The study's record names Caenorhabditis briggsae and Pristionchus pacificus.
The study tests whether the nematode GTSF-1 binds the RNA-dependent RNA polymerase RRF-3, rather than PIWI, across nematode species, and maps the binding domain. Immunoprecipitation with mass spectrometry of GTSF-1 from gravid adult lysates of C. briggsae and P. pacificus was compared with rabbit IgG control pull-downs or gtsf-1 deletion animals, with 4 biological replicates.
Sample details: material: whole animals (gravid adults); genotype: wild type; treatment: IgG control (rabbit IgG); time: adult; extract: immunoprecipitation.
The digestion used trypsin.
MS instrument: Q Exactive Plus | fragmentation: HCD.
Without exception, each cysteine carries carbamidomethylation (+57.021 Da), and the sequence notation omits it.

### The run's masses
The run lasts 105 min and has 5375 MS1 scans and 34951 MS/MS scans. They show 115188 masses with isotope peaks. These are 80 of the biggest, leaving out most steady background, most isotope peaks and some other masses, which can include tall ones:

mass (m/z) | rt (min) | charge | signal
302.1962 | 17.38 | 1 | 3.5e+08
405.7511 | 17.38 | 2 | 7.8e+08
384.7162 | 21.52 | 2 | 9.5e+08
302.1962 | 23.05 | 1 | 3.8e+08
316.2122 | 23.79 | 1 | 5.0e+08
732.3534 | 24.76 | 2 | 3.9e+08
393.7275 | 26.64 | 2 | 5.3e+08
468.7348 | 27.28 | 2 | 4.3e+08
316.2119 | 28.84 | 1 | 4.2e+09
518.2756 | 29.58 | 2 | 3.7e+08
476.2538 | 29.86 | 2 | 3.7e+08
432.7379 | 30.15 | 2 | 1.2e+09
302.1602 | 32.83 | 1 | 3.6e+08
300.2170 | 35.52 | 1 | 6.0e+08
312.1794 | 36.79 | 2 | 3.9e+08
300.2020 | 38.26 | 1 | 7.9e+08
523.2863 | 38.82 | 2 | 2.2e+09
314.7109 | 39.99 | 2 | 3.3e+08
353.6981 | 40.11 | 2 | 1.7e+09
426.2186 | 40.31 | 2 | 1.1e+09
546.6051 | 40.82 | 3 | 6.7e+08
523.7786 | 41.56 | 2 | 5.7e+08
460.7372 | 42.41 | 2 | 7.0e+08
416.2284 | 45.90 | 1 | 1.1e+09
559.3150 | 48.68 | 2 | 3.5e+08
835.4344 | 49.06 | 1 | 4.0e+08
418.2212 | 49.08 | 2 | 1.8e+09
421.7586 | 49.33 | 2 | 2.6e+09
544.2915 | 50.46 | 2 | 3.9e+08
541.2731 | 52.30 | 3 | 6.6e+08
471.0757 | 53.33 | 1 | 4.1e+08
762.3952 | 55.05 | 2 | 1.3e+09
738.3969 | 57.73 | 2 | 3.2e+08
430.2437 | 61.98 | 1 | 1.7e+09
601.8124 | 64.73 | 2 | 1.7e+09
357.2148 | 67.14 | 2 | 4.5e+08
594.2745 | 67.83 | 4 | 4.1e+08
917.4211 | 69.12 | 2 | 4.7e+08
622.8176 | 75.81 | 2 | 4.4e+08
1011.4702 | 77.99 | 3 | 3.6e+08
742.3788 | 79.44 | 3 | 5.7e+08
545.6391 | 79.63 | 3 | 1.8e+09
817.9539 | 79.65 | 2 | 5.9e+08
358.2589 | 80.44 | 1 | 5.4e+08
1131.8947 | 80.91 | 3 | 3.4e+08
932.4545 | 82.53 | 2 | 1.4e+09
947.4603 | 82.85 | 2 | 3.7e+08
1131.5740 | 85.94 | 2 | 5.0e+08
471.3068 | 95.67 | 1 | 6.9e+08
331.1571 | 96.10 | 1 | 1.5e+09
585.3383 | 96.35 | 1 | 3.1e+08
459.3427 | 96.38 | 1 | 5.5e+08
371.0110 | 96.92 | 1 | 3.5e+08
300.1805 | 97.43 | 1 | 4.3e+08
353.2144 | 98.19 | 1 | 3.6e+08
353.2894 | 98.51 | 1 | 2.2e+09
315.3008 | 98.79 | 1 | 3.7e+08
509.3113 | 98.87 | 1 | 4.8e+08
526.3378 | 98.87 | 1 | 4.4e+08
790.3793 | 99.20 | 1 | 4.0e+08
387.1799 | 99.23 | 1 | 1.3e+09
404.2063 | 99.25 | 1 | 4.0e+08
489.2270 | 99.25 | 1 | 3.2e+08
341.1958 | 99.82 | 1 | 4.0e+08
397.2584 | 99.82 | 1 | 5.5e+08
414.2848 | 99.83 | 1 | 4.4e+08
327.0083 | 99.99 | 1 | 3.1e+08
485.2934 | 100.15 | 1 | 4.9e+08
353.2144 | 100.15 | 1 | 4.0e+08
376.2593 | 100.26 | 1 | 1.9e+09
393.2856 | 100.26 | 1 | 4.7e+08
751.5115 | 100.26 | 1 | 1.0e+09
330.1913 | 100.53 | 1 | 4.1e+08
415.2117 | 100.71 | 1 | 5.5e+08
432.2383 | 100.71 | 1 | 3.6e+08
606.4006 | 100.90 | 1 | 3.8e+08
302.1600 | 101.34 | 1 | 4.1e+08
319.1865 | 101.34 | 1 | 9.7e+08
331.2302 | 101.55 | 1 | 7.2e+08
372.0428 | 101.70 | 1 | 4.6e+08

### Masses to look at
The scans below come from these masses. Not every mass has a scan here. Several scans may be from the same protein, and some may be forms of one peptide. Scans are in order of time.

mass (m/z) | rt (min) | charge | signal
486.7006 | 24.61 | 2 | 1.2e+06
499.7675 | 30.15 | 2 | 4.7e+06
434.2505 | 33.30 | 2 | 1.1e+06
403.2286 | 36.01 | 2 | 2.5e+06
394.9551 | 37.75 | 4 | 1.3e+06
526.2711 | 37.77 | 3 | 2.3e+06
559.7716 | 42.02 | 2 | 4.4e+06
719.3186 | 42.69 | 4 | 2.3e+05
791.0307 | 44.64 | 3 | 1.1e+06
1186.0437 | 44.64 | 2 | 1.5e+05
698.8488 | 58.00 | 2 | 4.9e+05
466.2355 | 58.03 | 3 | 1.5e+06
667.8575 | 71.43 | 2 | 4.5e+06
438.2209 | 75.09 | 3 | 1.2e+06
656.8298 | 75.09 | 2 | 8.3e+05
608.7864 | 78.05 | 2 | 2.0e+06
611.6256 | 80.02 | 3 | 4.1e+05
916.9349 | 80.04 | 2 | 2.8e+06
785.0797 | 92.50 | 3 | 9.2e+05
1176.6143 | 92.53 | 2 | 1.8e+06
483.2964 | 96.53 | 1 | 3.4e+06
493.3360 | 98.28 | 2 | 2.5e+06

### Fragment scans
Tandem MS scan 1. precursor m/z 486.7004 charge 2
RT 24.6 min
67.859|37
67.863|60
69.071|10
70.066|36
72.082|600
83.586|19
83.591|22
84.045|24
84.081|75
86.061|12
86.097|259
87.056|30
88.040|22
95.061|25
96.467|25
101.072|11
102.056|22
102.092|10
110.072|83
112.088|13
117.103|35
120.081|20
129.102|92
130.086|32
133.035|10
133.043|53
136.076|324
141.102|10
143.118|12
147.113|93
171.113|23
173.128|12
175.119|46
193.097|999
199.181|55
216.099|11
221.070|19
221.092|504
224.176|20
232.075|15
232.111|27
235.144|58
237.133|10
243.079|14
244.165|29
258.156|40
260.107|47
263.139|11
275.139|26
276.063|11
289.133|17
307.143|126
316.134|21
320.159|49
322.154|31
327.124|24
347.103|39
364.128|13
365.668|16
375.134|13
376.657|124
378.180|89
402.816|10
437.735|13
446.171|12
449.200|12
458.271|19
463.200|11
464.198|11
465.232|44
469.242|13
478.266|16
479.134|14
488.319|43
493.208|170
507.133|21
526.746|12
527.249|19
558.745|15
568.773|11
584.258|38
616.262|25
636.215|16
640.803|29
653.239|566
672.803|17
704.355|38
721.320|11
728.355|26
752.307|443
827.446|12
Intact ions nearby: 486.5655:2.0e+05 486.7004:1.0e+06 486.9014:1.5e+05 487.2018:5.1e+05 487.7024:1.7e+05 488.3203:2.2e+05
Peak labels: 72.082 is Imm-V, 84.081 is Imm-K-NH3, 88.040 is Imm-D, 129.102 is y1-H2O, 130.086 is y1-NH3, 133.043 is Imm-C(cam), 136.076 is Imm-Y, 147.113 is y1, 193.097 is a2, 221.092 is b2, 232.075 is internal AC, 232.111 is internal VC-CO, 235.144 is internal YV-CO, 260.107 is internal VC, 263.139 is internal YV, 276.063 is internal CD, 289.133 is y2-H2O, 307.143 is y2, 320.159 is b3, 327.124 is y5 2+, 347.103 is internal CDA, 375.134 is internal VCD, 376.657 is y6 2+, 378.180 is y3, 446.171 is internal VCDA, 493.208 is y4, 507.133 is internal CDAC, 636.215 is y5-NH3, 653.239 is y5, 752.307 is y6
Peptide: GYVCDACK 0.99
From: Lam-3 (WBGene00109058, A0A2A6BM23, Pristionchus pacificus)

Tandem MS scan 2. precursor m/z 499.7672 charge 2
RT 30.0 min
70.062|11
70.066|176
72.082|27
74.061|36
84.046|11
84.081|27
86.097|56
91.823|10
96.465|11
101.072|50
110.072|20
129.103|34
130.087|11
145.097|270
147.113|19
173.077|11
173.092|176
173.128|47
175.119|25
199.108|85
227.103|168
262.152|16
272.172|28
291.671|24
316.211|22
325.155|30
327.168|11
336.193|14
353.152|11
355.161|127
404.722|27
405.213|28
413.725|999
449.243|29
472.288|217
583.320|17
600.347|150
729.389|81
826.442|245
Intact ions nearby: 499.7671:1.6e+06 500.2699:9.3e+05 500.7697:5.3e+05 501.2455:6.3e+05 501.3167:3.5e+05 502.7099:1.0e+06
Peak labels: 70.066 is Imm-P, 74.061 is a1, 84.046 is Imm-E-H2O, 86.097 is Imm-L/I, 101.072 is Imm-Q, 145.097 is a2, 173.092 is b2, 175.119 is y1, 199.108 is internal PE-CO, 227.103 is internal PE, 262.152 is y2, 291.671 is y5-H2O 2+, 355.161 is internal PEQ, 404.722 is y7-H2O 2+, 405.213 is y7-NH3 2+, 413.725 is y7 2+, 449.243 is y8 2+, 472.288 is y4, 583.320 is y5-NH3, 600.347 is y5, 729.389 is y6, 826.442 is y7
Peptide: TAPEQPLSR 0.99
From: Lam-3 (WBGene00109058, A0A2A6BM23, Pristionchus pacificus)

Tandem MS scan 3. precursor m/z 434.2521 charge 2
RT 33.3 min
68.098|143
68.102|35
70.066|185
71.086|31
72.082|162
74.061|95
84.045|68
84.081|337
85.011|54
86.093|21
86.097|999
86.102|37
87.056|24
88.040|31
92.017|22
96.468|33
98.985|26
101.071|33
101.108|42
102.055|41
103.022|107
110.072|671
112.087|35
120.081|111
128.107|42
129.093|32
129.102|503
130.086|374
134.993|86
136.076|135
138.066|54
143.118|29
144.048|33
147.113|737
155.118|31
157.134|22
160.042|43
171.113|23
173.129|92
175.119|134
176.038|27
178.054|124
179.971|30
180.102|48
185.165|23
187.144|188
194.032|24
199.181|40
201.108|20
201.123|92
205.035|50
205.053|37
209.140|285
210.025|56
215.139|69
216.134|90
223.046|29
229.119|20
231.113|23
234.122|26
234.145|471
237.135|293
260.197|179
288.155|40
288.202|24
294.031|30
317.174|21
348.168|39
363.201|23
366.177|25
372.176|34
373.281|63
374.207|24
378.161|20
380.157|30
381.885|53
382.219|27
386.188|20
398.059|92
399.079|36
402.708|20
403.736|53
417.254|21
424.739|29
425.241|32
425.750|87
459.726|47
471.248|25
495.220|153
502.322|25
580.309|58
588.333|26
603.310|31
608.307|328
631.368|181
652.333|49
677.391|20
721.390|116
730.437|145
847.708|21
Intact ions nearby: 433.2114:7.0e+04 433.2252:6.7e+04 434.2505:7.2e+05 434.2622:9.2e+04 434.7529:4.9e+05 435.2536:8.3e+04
Peak labels: 72.082 is Imm-V, 84.045 is Imm-E-H2O, 84.081 is Imm-K-NH3, 86.097 is Imm-L/I, 101.108 is Imm-K, 102.055 is Imm-E, 110.072 is Imm-H, 129.102 is y1-H2O, 130.086 is y1-NH3, 147.113 is y1, 201.123 is internal VE-CO, 209.140 is a2, 229.119 is internal VE, 237.135 is b2, 260.197 is y2, 348.168 is b3-H2O, 366.177 is b3, 372.176 is internal EEL, 373.281 is y3, 425.241 is p-H2O 2+, 471.248 is internal VEEL, 495.220 is b4, 502.322 is y4, 580.309 is a5, 608.307 is b5, 631.368 is y5, 721.390 is b6, 730.437 is y6
Peptide: HVEELLK 0.99
From: Lam-3 (WBGene00109058, A0A2A6BM23, Pristionchus pacificus)

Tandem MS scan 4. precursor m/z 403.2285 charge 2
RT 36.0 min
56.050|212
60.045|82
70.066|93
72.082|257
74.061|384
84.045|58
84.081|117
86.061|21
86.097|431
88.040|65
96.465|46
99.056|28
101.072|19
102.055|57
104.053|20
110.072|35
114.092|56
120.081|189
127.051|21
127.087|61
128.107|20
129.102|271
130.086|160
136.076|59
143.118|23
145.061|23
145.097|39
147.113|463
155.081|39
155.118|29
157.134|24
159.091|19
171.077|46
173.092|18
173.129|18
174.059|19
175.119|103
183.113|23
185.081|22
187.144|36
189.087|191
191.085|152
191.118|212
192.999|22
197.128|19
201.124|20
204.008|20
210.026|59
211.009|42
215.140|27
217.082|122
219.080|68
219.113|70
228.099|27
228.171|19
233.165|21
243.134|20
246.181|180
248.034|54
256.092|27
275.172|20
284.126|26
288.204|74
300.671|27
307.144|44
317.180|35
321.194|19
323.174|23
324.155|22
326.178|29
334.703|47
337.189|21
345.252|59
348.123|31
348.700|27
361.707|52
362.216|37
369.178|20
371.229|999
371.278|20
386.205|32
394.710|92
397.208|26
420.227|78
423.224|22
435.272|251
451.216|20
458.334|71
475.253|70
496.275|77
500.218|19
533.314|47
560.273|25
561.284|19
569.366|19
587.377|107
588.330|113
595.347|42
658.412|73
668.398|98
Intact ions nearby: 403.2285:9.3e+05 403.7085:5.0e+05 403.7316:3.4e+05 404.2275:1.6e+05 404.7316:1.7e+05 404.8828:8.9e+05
Peak labels: 72.082 is Imm-V, 84.045 is Imm-E-H2O, 84.081 is Imm-K-NH3, 86.097 is Imm-L/I, 102.055 is Imm-E, 104.053 is Imm-M, 129.102 is y1-H2O, 130.086 is y1-NH3, 147.113 is y1, 155.081 is b2-CH4SO, 191.085 is a2, 219.080 is b2, 228.171 is y2-H2O, 246.181 is y2, 284.126 is b3-CH4SO, 321.194 is y6-NH3 2+, 345.252 is y3, 348.123 is b3, 371.229 is p-CH4SO 2+, 397.208 is b4-CH4SO, 458.334 is y4, 496.275 is b5-CH4SO, 560.273 is b5, 569.366 is y5-H2O, 587.377 is y5, 595.347 is b6-CH4SO, 658.412 is y6
Peptide: M(+15.99)AELVVK 0.99
From: Lam-3 (WBGene00109058, A0A2A6BM23, Pristionchus pacificus)

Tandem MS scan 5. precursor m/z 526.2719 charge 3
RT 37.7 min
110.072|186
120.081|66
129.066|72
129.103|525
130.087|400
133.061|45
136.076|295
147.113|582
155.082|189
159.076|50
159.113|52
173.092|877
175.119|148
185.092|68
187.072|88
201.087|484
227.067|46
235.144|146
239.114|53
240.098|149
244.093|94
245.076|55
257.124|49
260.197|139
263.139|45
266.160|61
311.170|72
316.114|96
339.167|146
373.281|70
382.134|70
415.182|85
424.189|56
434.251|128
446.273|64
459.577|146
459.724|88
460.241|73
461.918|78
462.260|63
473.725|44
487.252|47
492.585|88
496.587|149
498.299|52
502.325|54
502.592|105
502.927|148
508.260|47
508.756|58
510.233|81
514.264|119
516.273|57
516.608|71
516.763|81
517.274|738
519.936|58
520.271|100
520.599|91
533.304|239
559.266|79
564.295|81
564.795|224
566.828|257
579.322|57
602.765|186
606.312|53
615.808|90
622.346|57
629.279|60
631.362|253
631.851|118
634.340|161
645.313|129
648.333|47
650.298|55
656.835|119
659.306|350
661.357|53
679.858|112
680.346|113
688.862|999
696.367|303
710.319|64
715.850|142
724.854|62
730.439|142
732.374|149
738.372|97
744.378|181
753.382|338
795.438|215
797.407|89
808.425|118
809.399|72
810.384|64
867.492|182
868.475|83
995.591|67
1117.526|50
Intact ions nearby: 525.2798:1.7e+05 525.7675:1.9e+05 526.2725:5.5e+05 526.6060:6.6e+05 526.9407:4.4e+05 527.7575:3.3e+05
Compared with scan 3, this peptide measures about 709.30 Da heavier. The peaks in common include scan 3's y1, y2, y3, y4, y5 and y6.
Peak labels: 110.072 is Imm-H, 129.103 is y1-H2O, 130.087 is y1-NH3, 147.113 is y1, 173.092 is a2, 201.087 is b2, 227.067 is internal ED-H2O, 245.076 is internal ED, 260.197 is y2, 266.160 is internal HK, 316.114 is b3, 373.281 is y3, 382.134 is internal DEH, 415.182 is b7-H2O 2+, 424.189 is b7 2+, 434.251 is y7 2+, 459.577 is y11 3+, 473.725 is b8 2+, 498.299 is y8 2+, 502.325 is y4, 502.592 is y12 3+, 502.927 is y12 3+ iso1, 510.233 is internal DEHK, 520.271 is p-H2O 3+, 520.599 is p-NH3 3+, 566.828 is y9 2+, 602.765 is b10 2+, 622.346 is y10-H2O 2+, 631.362 is y5, 650.298 is b11-H2O 2+, 659.306 is b11 2+, 679.858 is y11-H2O 2+, 680.346 is y11-NH3 2+, 688.862 is y11 2+, 715.850 is b12 2+, 730.439 is y6, 744.378 is y12-H2O 2+, 753.382 is y12 2+, 867.492 is y7, 995.591 is y8
Peptide: AEDEHKHVEELLK 0.99
From: Lam-3 (WBGene00109058, A0A2A6BM23, Pristionchus pacificus)

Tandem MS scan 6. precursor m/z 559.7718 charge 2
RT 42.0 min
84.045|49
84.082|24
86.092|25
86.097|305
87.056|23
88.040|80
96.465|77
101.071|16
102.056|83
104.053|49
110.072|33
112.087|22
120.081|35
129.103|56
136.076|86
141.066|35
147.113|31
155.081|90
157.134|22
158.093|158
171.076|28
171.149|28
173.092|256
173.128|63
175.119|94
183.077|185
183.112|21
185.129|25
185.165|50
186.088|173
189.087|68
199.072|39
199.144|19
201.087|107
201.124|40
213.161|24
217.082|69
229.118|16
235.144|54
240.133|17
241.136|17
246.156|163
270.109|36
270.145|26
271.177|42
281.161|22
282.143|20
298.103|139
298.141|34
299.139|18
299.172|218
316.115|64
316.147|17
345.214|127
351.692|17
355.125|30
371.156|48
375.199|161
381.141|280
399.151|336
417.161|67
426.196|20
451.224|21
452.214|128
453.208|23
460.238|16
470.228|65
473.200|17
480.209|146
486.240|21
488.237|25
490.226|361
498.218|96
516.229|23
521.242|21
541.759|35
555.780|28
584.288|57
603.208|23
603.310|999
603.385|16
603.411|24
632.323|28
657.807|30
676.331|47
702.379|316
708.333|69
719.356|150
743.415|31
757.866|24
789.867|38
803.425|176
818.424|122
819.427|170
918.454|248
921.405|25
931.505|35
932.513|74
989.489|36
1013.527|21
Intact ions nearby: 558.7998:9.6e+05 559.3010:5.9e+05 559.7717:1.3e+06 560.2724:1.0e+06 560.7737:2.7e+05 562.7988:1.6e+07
Peak labels: 84.045 is Imm-E-H2O, 86.097 is Imm-L/I, 88.040 is Imm-D, 102.056 is a1, 112.087 is Imm-R-NH3, 158.093 is y1-NH3, 173.092 is a2, 173.128 is internal TV-CO, 175.119 is y1, 183.077 is b2-H2O, 183.112 is internal TV-H2O, 185.165 is internal VI-CO, 189.087 is internal DT-CO, 199.072 is internal DT-H2O, 201.087 is b2, 201.124 is internal TV, 213.161 is internal VI, 217.082 is internal DT, 229.118 is internal ID, 246.156 is y2, 298.103 is b3-H2O, 316.115 is b3, 351.692 is y6 2+, 375.199 is y3, 399.151 is b4-H2O, 417.161 is b4, 473.200 is y4-NH3, 486.240 is y9-H2O 2+, 488.237 is a5, 490.226 is y4, 498.218 is b5-H2O, 516.229 is b5, 603.310 is y5, 702.379 is y6, 803.425 is y7, 918.454 is y8, 989.489 is y9
Peptide: EADTVIDEAR 0.99
From: Lam-3 (WBGene00109058, A0A2A6BM23, Pristionchus pacificus)
Further peaks fit a co-eluting peptide: NALVSATDPTK, 2+, precursor 558.80. Ions: 147.113 is y1, 186.088 is b2, 299.172 is b3, 345.214 is y3, 460.238 is y4, 632.323 is y6, 719.356 is y7, 818.424 is y8, 931.505 is y9

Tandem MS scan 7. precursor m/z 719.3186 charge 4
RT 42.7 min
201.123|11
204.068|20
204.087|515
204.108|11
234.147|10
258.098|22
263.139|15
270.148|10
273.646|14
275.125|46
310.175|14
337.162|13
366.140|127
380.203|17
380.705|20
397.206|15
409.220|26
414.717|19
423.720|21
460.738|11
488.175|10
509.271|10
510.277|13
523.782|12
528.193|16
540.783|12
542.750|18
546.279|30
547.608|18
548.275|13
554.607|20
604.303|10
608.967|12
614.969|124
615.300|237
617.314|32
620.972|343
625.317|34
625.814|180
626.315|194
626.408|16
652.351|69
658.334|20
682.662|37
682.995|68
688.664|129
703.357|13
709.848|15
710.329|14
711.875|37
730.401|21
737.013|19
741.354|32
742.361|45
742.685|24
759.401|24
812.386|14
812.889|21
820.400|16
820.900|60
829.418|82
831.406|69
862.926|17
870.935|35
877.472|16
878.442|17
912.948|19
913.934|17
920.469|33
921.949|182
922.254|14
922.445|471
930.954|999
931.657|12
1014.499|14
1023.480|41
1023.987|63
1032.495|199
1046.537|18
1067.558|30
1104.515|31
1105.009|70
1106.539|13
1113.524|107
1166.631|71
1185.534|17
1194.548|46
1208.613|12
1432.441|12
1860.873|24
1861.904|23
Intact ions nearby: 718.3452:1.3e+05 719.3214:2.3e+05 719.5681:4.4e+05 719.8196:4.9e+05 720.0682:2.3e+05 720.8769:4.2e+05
Peak labels: 204.087 is oxonium HexNAc, 273.646 is y4 2+, 337.162 is b3, 366.140 is oxonium HexHexNAc, 409.220 is y3, 528.193 is oxonium Hex2HexNAc, 546.279 is y4, 548.275 is b10-NH3 2+, 617.314 is y5, 620.972 is Y1 3+, 625.317 is b11 2+, 688.664 is Y2 3+, 730.401 is y6, 742.361 is b13 2+, 742.685 is Y3 3+, 829.418 is Y0 2+, 877.472 is y7, 930.954 is Y1 2+, 1032.495 is Y2 2+, 1113.524 is Y3 2+, 1194.548 is Y4 2+, 1860.873 is Y1
Peptide: QAHN(+1216.42)TTQFLAHYAR 0.90
From: Lam-3 (WBGene00109058, A0A2A6BM23, Pristionchus pacificus)

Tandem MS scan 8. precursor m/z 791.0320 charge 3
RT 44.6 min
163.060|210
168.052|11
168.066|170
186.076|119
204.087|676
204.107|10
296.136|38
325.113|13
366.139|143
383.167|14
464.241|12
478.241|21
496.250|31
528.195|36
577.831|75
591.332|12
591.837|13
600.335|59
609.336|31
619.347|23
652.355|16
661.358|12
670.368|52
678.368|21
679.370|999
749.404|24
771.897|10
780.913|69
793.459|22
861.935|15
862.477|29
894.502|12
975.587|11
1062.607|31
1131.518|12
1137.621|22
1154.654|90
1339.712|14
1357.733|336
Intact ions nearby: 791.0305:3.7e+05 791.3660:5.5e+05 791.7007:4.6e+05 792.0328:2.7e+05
Peak labels: 168.066 is oxonium HexNAc-2H2O, 186.076 is oxonium HexNAc-H2O, 204.087 is oxonium HexNAc, 296.136 is b3, 366.139 is oxonium HexHexNAc, 383.167 is b4, 478.241 is b5-H2O, 496.250 is b5, 528.195 is oxonium Hex2HexNAc, 577.831 is Y0 2+, 591.332 is b6-H2O, 609.336 is b6, 679.370 is Y1 2+, 780.913 is Y2 2+, 793.459 is b8, 861.935 is Y3 2+, 894.502 is b9, 1154.654 is Y0, 1357.733 is Y1
Peptide: SAHSILALTN(+1216.42)K 0.90
From: Lam-3 (WBGene00109058, A0A2A6BM23, Pristionchus pacificus)

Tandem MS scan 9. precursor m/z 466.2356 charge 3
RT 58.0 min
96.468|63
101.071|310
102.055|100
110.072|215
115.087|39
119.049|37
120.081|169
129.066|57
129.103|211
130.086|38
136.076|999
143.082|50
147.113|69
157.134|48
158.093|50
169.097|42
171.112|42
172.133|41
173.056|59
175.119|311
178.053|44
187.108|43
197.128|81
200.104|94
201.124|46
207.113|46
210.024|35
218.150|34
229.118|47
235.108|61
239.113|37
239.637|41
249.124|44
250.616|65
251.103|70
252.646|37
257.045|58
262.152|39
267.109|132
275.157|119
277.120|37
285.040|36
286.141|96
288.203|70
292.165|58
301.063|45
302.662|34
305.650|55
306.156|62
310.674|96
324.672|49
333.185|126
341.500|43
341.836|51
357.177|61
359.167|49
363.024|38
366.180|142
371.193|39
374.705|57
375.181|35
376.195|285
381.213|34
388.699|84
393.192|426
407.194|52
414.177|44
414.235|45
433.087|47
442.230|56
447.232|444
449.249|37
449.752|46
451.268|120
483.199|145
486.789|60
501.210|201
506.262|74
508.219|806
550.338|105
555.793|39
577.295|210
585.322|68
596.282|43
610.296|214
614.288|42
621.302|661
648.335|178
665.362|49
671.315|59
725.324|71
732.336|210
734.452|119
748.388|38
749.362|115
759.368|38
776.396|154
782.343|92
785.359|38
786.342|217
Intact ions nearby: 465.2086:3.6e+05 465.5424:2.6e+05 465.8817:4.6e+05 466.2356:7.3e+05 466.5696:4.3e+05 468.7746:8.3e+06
Peak labels: 101.071 is Imm-Q, 115.087 is internal AA-CO, 136.076 is Imm-Y, 143.082 is internal AA, 158.093 is y1-NH3, 171.112 is internal VA, 175.119 is y1, 200.104 is internal AQ, 201.124 is internal LD-CO, 229.118 is internal LD, 286.141 is internal DVA, 292.165 is b2, 306.156 is y2, 324.672 is b6 2+, 357.177 is internal QLD, 366.180 is y6-H2O 2+, 375.181 is y6 2+, 388.699 is b7 2+, 393.192 is y3, 407.194 is b3, 414.235 is internal KDVA, 506.262 is b4, 508.219 is y4, 577.295 is b5, 621.302 is y5, 648.335 is b6, 732.336 is y6-NH3, 749.362 is y6, 759.368 is b7-NH3, 776.396 is b7
Peptide: YKDVAAQLDSMR 0.99
From: Lam-3 (WBGene00109058, A0A2A6BM23, Pristionchus pacificus)

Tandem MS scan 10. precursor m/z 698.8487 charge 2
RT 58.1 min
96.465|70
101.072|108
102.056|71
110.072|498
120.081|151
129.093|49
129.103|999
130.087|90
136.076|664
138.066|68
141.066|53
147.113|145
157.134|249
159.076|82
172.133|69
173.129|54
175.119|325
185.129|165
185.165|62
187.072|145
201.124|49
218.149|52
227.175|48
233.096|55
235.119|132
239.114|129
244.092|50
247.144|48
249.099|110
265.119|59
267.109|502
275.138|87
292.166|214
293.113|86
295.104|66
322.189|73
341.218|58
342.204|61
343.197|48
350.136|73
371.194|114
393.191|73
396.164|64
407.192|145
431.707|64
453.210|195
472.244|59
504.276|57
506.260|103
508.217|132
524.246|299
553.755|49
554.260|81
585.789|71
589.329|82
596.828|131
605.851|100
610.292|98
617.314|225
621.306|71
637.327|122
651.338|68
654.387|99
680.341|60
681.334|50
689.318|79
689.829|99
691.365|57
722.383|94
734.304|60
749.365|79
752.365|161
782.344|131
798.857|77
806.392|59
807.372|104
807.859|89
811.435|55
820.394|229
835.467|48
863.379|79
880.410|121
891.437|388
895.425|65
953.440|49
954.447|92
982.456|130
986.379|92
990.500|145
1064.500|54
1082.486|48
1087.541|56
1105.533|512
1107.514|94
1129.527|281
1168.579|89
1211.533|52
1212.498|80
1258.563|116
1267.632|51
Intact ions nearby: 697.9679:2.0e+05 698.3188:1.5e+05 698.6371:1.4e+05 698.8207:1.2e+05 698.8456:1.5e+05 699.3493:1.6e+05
Same neutral mass as scan 9, at another charge and at about the same time. Recurring here: that scan's b2, b3, b4, y1, y3, y4, y5 and y6.
Peak labels: 101.072 is Imm-Q, 136.076 is Imm-Y, 175.119 is y1, 275.138 is b2-NH3, 292.166 is b2, 343.197 is internal KDV, 393.191 is y3, 407.192 is b3, 506.260 is b4, 508.217 is y4, 617.314 is y11 2+, 621.306 is y5, 749.365 is y6, 820.394 is y7, 891.437 is y8, 990.500 is y9, 1105.533 is y10
Peptide: YKDVAAQLDSMR 0.99
From: Lam-3 (WBGene00109058, A0A2A6BM23, Pristionchus pacificus)

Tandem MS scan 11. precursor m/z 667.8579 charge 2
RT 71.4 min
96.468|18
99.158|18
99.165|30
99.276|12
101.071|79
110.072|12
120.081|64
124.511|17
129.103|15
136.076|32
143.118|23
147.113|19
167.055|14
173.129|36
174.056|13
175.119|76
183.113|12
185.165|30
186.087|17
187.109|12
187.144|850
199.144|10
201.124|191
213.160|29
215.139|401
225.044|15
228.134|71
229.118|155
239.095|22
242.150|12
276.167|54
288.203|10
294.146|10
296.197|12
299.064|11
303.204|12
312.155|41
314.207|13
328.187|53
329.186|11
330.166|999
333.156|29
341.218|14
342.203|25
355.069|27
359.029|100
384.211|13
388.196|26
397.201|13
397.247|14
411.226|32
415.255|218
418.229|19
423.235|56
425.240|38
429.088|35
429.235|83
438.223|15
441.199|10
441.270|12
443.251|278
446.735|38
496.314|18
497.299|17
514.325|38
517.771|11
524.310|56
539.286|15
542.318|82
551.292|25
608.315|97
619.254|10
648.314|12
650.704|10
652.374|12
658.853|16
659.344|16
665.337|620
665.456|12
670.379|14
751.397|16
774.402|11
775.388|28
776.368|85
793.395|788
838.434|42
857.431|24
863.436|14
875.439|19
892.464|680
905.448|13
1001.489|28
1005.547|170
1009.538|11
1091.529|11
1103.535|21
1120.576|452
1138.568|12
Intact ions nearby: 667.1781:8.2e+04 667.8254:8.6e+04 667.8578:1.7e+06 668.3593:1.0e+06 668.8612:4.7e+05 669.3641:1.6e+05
Peak labels: 101.071 is Imm-Q, 120.081 is Imm-F, 175.119 is y1, 185.165 is internal IV-CO, 186.087 is internal QG, 187.144 is a2, 201.124 is internal LD-CO, 213.160 is internal IV, 215.139 is b2, 228.134 is internal VQ, 229.118 is internal LD, 276.167 is y2, 312.155 is b3-H2O, 328.187 is internal DIV, 330.166 is b3, 333.156 is internal GQF, 341.218 is internal IVQ, 342.203 is internal LDI, 388.196 is y7-H2O 2+, 397.201 is y7 2+, 415.255 is a4, 423.235 is y3, 425.240 is b4-H2O, 438.223 is y8-NH3 2+, 441.270 is internal LDIV, 443.251 is b4, 446.735 is y8 2+, 514.325 is a5, 524.310 is b5-H2O, 542.318 is b5, 551.292 is y4, 608.315 is y5, 648.314 is y6-NH3, 658.853 is p-H2O 2+, 659.344 is p-NH3 2+, 665.337 is y6, 670.379 is b6, 775.388 is y7-H2O, 776.368 is y7-NH3, 793.395 is y7, 875.439 is y8-NH3, 892.464 is y8, 1005.547 is y9, 1120.576 is y10
Peptide: TLDIVQGGQFTR 0.99
From: Lam-3 (WBGene00109058, A0A2A6BM23, Pristionchus pacificus)

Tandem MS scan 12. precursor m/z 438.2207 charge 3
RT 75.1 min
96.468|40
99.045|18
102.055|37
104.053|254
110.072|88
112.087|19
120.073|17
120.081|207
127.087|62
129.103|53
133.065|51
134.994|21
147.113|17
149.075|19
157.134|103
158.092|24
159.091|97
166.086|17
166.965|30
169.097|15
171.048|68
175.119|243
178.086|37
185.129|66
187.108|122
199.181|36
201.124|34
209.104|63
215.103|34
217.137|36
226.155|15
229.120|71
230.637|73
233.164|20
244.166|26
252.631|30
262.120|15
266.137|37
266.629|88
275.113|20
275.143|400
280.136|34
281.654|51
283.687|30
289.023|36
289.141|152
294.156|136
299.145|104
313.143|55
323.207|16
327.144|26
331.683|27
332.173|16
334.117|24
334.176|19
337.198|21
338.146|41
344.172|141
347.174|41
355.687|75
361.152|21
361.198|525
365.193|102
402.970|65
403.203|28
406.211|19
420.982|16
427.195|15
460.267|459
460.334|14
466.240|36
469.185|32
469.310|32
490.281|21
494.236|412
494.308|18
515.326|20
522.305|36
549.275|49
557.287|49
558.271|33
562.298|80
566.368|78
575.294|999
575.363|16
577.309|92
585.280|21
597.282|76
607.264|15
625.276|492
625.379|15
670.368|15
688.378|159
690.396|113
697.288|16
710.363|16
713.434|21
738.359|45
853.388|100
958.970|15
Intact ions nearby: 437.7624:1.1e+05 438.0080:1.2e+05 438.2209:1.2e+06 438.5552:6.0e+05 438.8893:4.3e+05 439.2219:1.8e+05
Peak labels: 102.055 is Imm-E, 104.053 is Imm-M, 110.072 is Imm-H, 112.087 is Imm-R-NH3, 129.103 is a2, 158.092 is y1-NH3, 159.091 is Imm-W, 175.119 is y1, 187.108 is internal DV-CO, 201.124 is internal LD-CO, 209.104 is internal HA, 215.103 is internal DV, 229.120 is internal LD, 230.637 is y3 2+, 294.156 is b3, 313.143 is b6 2+, 337.198 is a4, 338.146 is internal HAE, 344.172 is y2-NH3, 361.198 is y2, 365.193 is b4, 427.195 is b8 2+, 460.267 is y3, 466.240 is a5, 469.185 is internal HAEM, 494.236 is b5, 557.287 is y4-H2O, 558.271 is y4-NH3, 575.294 is y4, 597.282 is a6, 607.264 is b6-H2O, 625.276 is b6, 670.368 is y5-H2O, 688.378 is y5, 710.363 is a7, 738.359 is b7, 853.388 is b8
Peptide: GVHAEMLDVWR 0.99
From: Lam-3 (WBGene00109058, A0A2A6BM23, Pristionchus pacificus)

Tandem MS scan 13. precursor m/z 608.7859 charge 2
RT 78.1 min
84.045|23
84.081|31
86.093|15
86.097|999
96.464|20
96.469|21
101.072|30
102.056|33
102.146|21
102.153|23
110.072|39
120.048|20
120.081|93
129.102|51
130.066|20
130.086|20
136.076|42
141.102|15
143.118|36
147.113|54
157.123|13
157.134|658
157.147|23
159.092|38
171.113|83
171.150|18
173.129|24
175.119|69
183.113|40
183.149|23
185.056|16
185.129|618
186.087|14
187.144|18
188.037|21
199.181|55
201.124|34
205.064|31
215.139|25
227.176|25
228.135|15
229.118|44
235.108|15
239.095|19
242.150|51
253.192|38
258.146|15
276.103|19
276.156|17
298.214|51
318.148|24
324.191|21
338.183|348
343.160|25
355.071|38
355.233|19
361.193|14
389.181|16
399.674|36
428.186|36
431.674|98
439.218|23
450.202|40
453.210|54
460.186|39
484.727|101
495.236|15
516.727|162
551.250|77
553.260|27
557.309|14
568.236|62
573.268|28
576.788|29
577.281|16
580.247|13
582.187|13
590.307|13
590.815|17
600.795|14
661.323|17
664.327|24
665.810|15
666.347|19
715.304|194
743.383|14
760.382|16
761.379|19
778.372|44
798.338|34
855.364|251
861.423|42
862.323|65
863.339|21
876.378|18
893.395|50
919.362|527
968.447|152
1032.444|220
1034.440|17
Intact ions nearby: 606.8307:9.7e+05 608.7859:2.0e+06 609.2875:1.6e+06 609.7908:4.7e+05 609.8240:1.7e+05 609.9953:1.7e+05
Peak labels: 86.097 is Imm-L/I, 120.081 is Imm-F, 136.076 is Imm-Y, 143.118 is internal LG-CO, 157.134 is a2, 171.113 is internal LG, 175.119 is y1, 185.129 is b2, 199.181 is internal LL-CO, 205.064 is internal GM(+15.99), 227.176 is internal LL, 298.214 is b3, 318.148 is internal LGM(+15.99), 338.183 is y2, 355.233 is b4, 399.674 is y6-CH4SO 2+, 428.186 is y7-CH4SO 2+, 431.674 is y6 2+, 453.210 is y3, 460.186 is y7 2+, 484.727 is y8-CH4SO 2+, 516.727 is y8 2+, 568.236 is y4, 573.268 is y9 2+, 576.788 is p-CH4SO 2+, 715.304 is y5, 798.338 is y6-CH4SO, 855.364 is y7-CH4SO, 919.362 is y7, 968.447 is y8-CH4SO, 1032.444 is y8
Peptide: ALLGM(+15.99)FDDYR 0.99
From: Lam-3 (WBGene00109058, A0A2A6BM23, Pristionchus pacificus)

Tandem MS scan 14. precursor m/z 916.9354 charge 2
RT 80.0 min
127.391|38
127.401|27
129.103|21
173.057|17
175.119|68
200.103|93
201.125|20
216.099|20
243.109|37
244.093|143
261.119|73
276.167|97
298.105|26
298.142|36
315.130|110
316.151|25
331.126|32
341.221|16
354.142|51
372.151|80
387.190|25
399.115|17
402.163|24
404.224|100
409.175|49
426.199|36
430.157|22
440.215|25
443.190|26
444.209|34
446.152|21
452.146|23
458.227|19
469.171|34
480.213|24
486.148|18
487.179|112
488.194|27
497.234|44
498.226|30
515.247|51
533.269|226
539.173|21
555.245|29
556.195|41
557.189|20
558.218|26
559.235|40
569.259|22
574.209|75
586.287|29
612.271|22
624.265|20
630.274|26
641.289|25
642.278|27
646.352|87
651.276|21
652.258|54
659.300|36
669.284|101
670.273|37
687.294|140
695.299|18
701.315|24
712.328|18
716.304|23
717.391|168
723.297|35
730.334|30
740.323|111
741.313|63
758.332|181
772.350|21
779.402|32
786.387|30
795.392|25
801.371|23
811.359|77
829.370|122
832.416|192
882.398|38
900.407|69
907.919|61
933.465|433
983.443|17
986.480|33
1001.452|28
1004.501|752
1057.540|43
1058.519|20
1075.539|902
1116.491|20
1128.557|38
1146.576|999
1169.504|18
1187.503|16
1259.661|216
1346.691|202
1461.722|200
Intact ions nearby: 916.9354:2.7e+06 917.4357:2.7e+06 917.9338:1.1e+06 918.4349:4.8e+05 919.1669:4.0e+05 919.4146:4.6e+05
Peak labels: 173.057 is b2, 175.119 is y1, 200.103 is internal AQ, 201.125 is internal SL, 216.099 is a3, 244.093 is b3, 276.167 is y2, 298.142 is internal DSL-H2O, 315.130 is internal DAQ, 316.151 is internal DSL, 331.126 is internal QDS, 354.142 is b4-H2O, 372.151 is b4, 387.190 is internal DSLA, 402.163 is internal AQDS, 404.224 is y3, 430.157 is internal DAQD, 444.209 is internal QDSL, 469.171 is b5-H2O, 487.179 is b5, 533.269 is y4, 556.195 is b6-H2O, 557.189 is b6-NH3, 574.209 is b6, 646.352 is y5, 659.300 is a7, 669.284 is b7-H2O, 670.273 is b7-NH3, 687.294 is b7, 717.391 is y6, 730.334 is a8, 740.323 is b8-H2O, 758.332 is b8, 786.387 is y15-H2O 2+, 795.392 is y15 2+, 801.371 is a9, 811.359 is b9-H2O, 829.370 is b9, 832.416 is y7, 882.398 is b10-H2O, 900.407 is b10, 933.465 is y8, 983.443 is b11-H2O, 1001.452 is b11, 1004.501 is y9, 1058.519 is y10-NH3, 1075.539 is y10, 1116.491 is b12, 1128.557 is y11-H2O, 1146.576 is y11, 1169.504 is b13-H2O, 1259.661 is y12, 1346.691 is y13, 1461.722 is y14
Peptide: GDAQDSLAAATDAIEQTR 0.99
From: Lam-3 (WBGene00109058, A0A2A6BM23, Pristionchus pacificus)

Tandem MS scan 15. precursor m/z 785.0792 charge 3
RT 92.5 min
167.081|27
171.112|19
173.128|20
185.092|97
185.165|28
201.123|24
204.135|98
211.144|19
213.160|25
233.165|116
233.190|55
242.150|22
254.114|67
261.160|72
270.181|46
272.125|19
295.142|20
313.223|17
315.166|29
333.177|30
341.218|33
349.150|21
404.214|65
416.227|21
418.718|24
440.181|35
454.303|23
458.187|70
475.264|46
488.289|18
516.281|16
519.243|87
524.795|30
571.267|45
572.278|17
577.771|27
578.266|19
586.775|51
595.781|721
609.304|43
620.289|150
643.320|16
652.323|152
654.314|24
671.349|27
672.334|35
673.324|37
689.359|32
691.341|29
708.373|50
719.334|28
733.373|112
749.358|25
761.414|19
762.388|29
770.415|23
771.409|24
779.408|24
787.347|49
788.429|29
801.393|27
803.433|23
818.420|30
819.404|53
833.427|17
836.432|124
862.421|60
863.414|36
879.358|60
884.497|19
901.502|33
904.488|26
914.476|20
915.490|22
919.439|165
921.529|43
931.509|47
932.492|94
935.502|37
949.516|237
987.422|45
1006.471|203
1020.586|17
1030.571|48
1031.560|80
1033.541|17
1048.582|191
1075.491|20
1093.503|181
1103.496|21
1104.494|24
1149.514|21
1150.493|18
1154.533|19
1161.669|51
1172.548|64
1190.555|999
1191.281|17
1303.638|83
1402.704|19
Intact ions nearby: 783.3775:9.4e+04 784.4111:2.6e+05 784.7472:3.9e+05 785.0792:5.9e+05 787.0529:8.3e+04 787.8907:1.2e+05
Peak labels: 167.081 is internal PS-H2O, 171.112 is internal VA, 173.128 is internal LS-CO, 185.092 is internal PS, 185.165 is internal LV-CO, 201.123 is internal LS, 204.135 is y2, 211.144 is internal LP, 213.160 is internal LV, 233.165 is a2, 242.150 is internal AGL, 254.114 is internal PSS-H2O, 261.160 is b2, 270.181 is internal GLV, 272.125 is internal PSS, 315.166 is y3-H2O, 333.177 is y3, 341.218 is internal VAGL, 349.150 is internal SNF, 404.214 is y4, 458.187 is internal PSSGE, 519.243 is y5, 586.775 is y12-H2O 2+, 595.781 is y12 2+, 609.304 is b5, 620.289 is y6, 643.320 is y13-H2O 2+, 652.323 is y13 2+, 691.341 is b6-NH3, 708.373 is b6, 733.373 is y7, 762.388 is b7-NH3, 779.408 is b7, 818.420 is b8-H2O, 819.404 is b8-NH3, 836.432 is b8, 862.421 is y8, 919.439 is y9, 931.509 is b9-H2O, 932.492 is b9-NH3, 949.516 is b9, 1006.471 is y10, 1020.586 is a10, 1030.571 is b10-H2O, 1031.560 is b10-NH3, 1048.582 is b10, 1075.491 is y11-H2O, 1093.503 is y11, 1161.669 is b11, 1172.548 is y12-H2O, 1190.555 is y12, 1303.638 is y13, 1402.704 is y14
Peptide: FLSNFVAGLVLPSSGEITDAEGK via the M+2 peak 0.99
From: Lam-3 (WBGene00109058, A0A2A6BM23, Pristionchus pacificus)

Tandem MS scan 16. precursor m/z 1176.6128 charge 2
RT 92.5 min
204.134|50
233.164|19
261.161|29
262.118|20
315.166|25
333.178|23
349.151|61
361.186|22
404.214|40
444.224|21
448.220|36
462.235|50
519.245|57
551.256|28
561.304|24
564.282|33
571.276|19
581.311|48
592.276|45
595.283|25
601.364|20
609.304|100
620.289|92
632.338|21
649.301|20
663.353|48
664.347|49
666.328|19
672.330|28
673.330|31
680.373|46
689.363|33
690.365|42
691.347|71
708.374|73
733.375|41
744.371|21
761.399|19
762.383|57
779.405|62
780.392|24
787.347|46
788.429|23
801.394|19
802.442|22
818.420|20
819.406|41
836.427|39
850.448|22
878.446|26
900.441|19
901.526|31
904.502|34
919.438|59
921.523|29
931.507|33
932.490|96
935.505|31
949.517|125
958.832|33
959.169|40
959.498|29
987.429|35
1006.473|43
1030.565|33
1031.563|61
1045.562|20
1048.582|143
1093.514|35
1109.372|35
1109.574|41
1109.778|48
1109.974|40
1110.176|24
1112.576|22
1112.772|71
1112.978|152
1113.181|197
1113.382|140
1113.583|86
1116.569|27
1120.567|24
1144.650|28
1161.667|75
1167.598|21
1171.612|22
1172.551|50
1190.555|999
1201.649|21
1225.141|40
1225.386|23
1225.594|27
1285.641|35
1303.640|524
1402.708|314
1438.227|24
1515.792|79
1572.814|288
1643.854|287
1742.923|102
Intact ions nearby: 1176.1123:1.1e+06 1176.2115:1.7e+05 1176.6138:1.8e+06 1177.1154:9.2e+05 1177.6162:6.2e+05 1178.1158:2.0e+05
Peak labels: 204.134 is y2, 233.164 is a2, 261.161 is b2, 262.118 is internal NF, 315.166 is y3-H2O, 333.178 is y3, 349.151 is internal SNF, 361.186 is internal NFV, 404.214 is y4, 444.224 is b4-H2O, 448.220 is internal SNFV, 462.235 is b4, 519.245 is y5, 571.276 is internal PSSGEI, 581.311 is a5, 592.276 is b5-NH3, 609.304 is b5, 620.289 is y6, 680.373 is a6, 690.365 is b6-H2O, 691.347 is b6-NH3, 708.374 is b6, 733.375 is y7, 761.399 is b7-H2O, 762.383 is b7-NH3, 779.405 is b7, 818.420 is b8-H2O, 819.406 is b8-NH3, 836.427 is b8, 919.438 is y9, 921.523 is a9, 931.507 is b9-H2O, 932.490 is b9-NH3, 949.517 is b9, 1006.473 is y10, 1030.565 is b10-H2O, 1031.563 is b10-NH3, 1048.582 is b10, 1093.514 is y11, 1144.650 is b11-NH3, 1161.667 is b11, 1167.598 is p-NH3 2+, 1172.551 is y12-H2O, 1190.555 is y12, 1285.641 is y13-H2O, 1303.640 is y13, 1402.708 is y14, 1515.792 is y15, 1572.814 is y16, 1643.854 is y17, 1742.923 is y18
Peptide: FLSNFVAGLVLPSSGEITDAEGK via the M+1 peak 0.99
From: Lam-3 (WBGene00109058, A0A2A6BM23, Pristionchus pacificus)

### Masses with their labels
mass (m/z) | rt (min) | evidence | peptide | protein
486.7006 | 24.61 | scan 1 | GYVCDACK | Lam-3 (A0A2A6BM23)
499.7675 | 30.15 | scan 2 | TAPEQPLSR | Lam-3 (A0A2A6BM23)
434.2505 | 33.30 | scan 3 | HVEELLK | Lam-3 (A0A2A6BM23)
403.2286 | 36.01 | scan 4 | M(+15.99)AELVVK | Lam-3 (A0A2A6BM23)
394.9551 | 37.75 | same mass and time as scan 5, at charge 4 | AEDEHKHVEELLK | Lam-3 (A0A2A6BM23)
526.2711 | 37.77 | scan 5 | AEDEHKHVEELLK | Lam-3 (A0A2A6BM23)
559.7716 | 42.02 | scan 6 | EADTVIDEAR | Lam-3 (A0A2A6BM23)
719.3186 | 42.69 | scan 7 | QAHN(+1216.42)TTQFLAHYAR | Lam-3 (A0A2A6BM23)
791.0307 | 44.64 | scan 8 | SAHSILALTN(+1216.42)K | Lam-3 (A0A2A6BM23)
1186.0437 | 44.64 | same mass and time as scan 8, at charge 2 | SAHSILALTN(+1216.42)K | Lam-3 (A0A2A6BM23)
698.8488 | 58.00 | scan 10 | YKDVAAQLDSMR | Lam-3 (A0A2A6BM23)
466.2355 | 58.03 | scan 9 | YKDVAAQLDSMR | Lam-3 (A0A2A6BM23)
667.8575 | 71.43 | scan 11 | TLDIVQGGQFTR | Lam-3 (A0A2A6BM23)
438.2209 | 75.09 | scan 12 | GVHAEMLDVWR | Lam-3 (A0A2A6BM23)
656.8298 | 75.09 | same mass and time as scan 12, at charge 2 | GVHAEMLDVWR | Lam-3 (A0A2A6BM23)
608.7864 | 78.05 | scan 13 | ALLGM(+15.99)FDDYR | Lam-3 (A0A2A6BM23)
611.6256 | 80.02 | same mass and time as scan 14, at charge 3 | GDAQDSLAAATDAIEQTR | Lam-3 (A0A2A6BM23)
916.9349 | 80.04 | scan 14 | GDAQDSLAAATDAIEQTR | Lam-3 (A0A2A6BM23)
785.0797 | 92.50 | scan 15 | FLSNFVAGLVLPSSGEITDAEGK via the M+2 peak | Lam-3 (A0A2A6BM23)
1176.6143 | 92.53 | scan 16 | FLSNFVAGLVLPSSGEITDAEGK via the M+1 peak | Lam-3 (A0A2A6BM23)
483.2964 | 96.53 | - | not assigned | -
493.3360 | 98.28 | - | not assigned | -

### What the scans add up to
- Scans 1, 2, 3, 4, 5, 6, 7, 8, 9, 10, 11, 12, 13, 14, 15 and 16: 14 peptides of Lam-3 (WBGene00109058, A0A2A6BM23, Pristionchus pacificus). These scans cover residues 1056-1064, 1258-1265, 1385-1429, 1438-1448, 1462-1475, 1481-1491, 1515-1527, 1574-1580, 1585-1614 and 1617-1626 of its 2969 residues.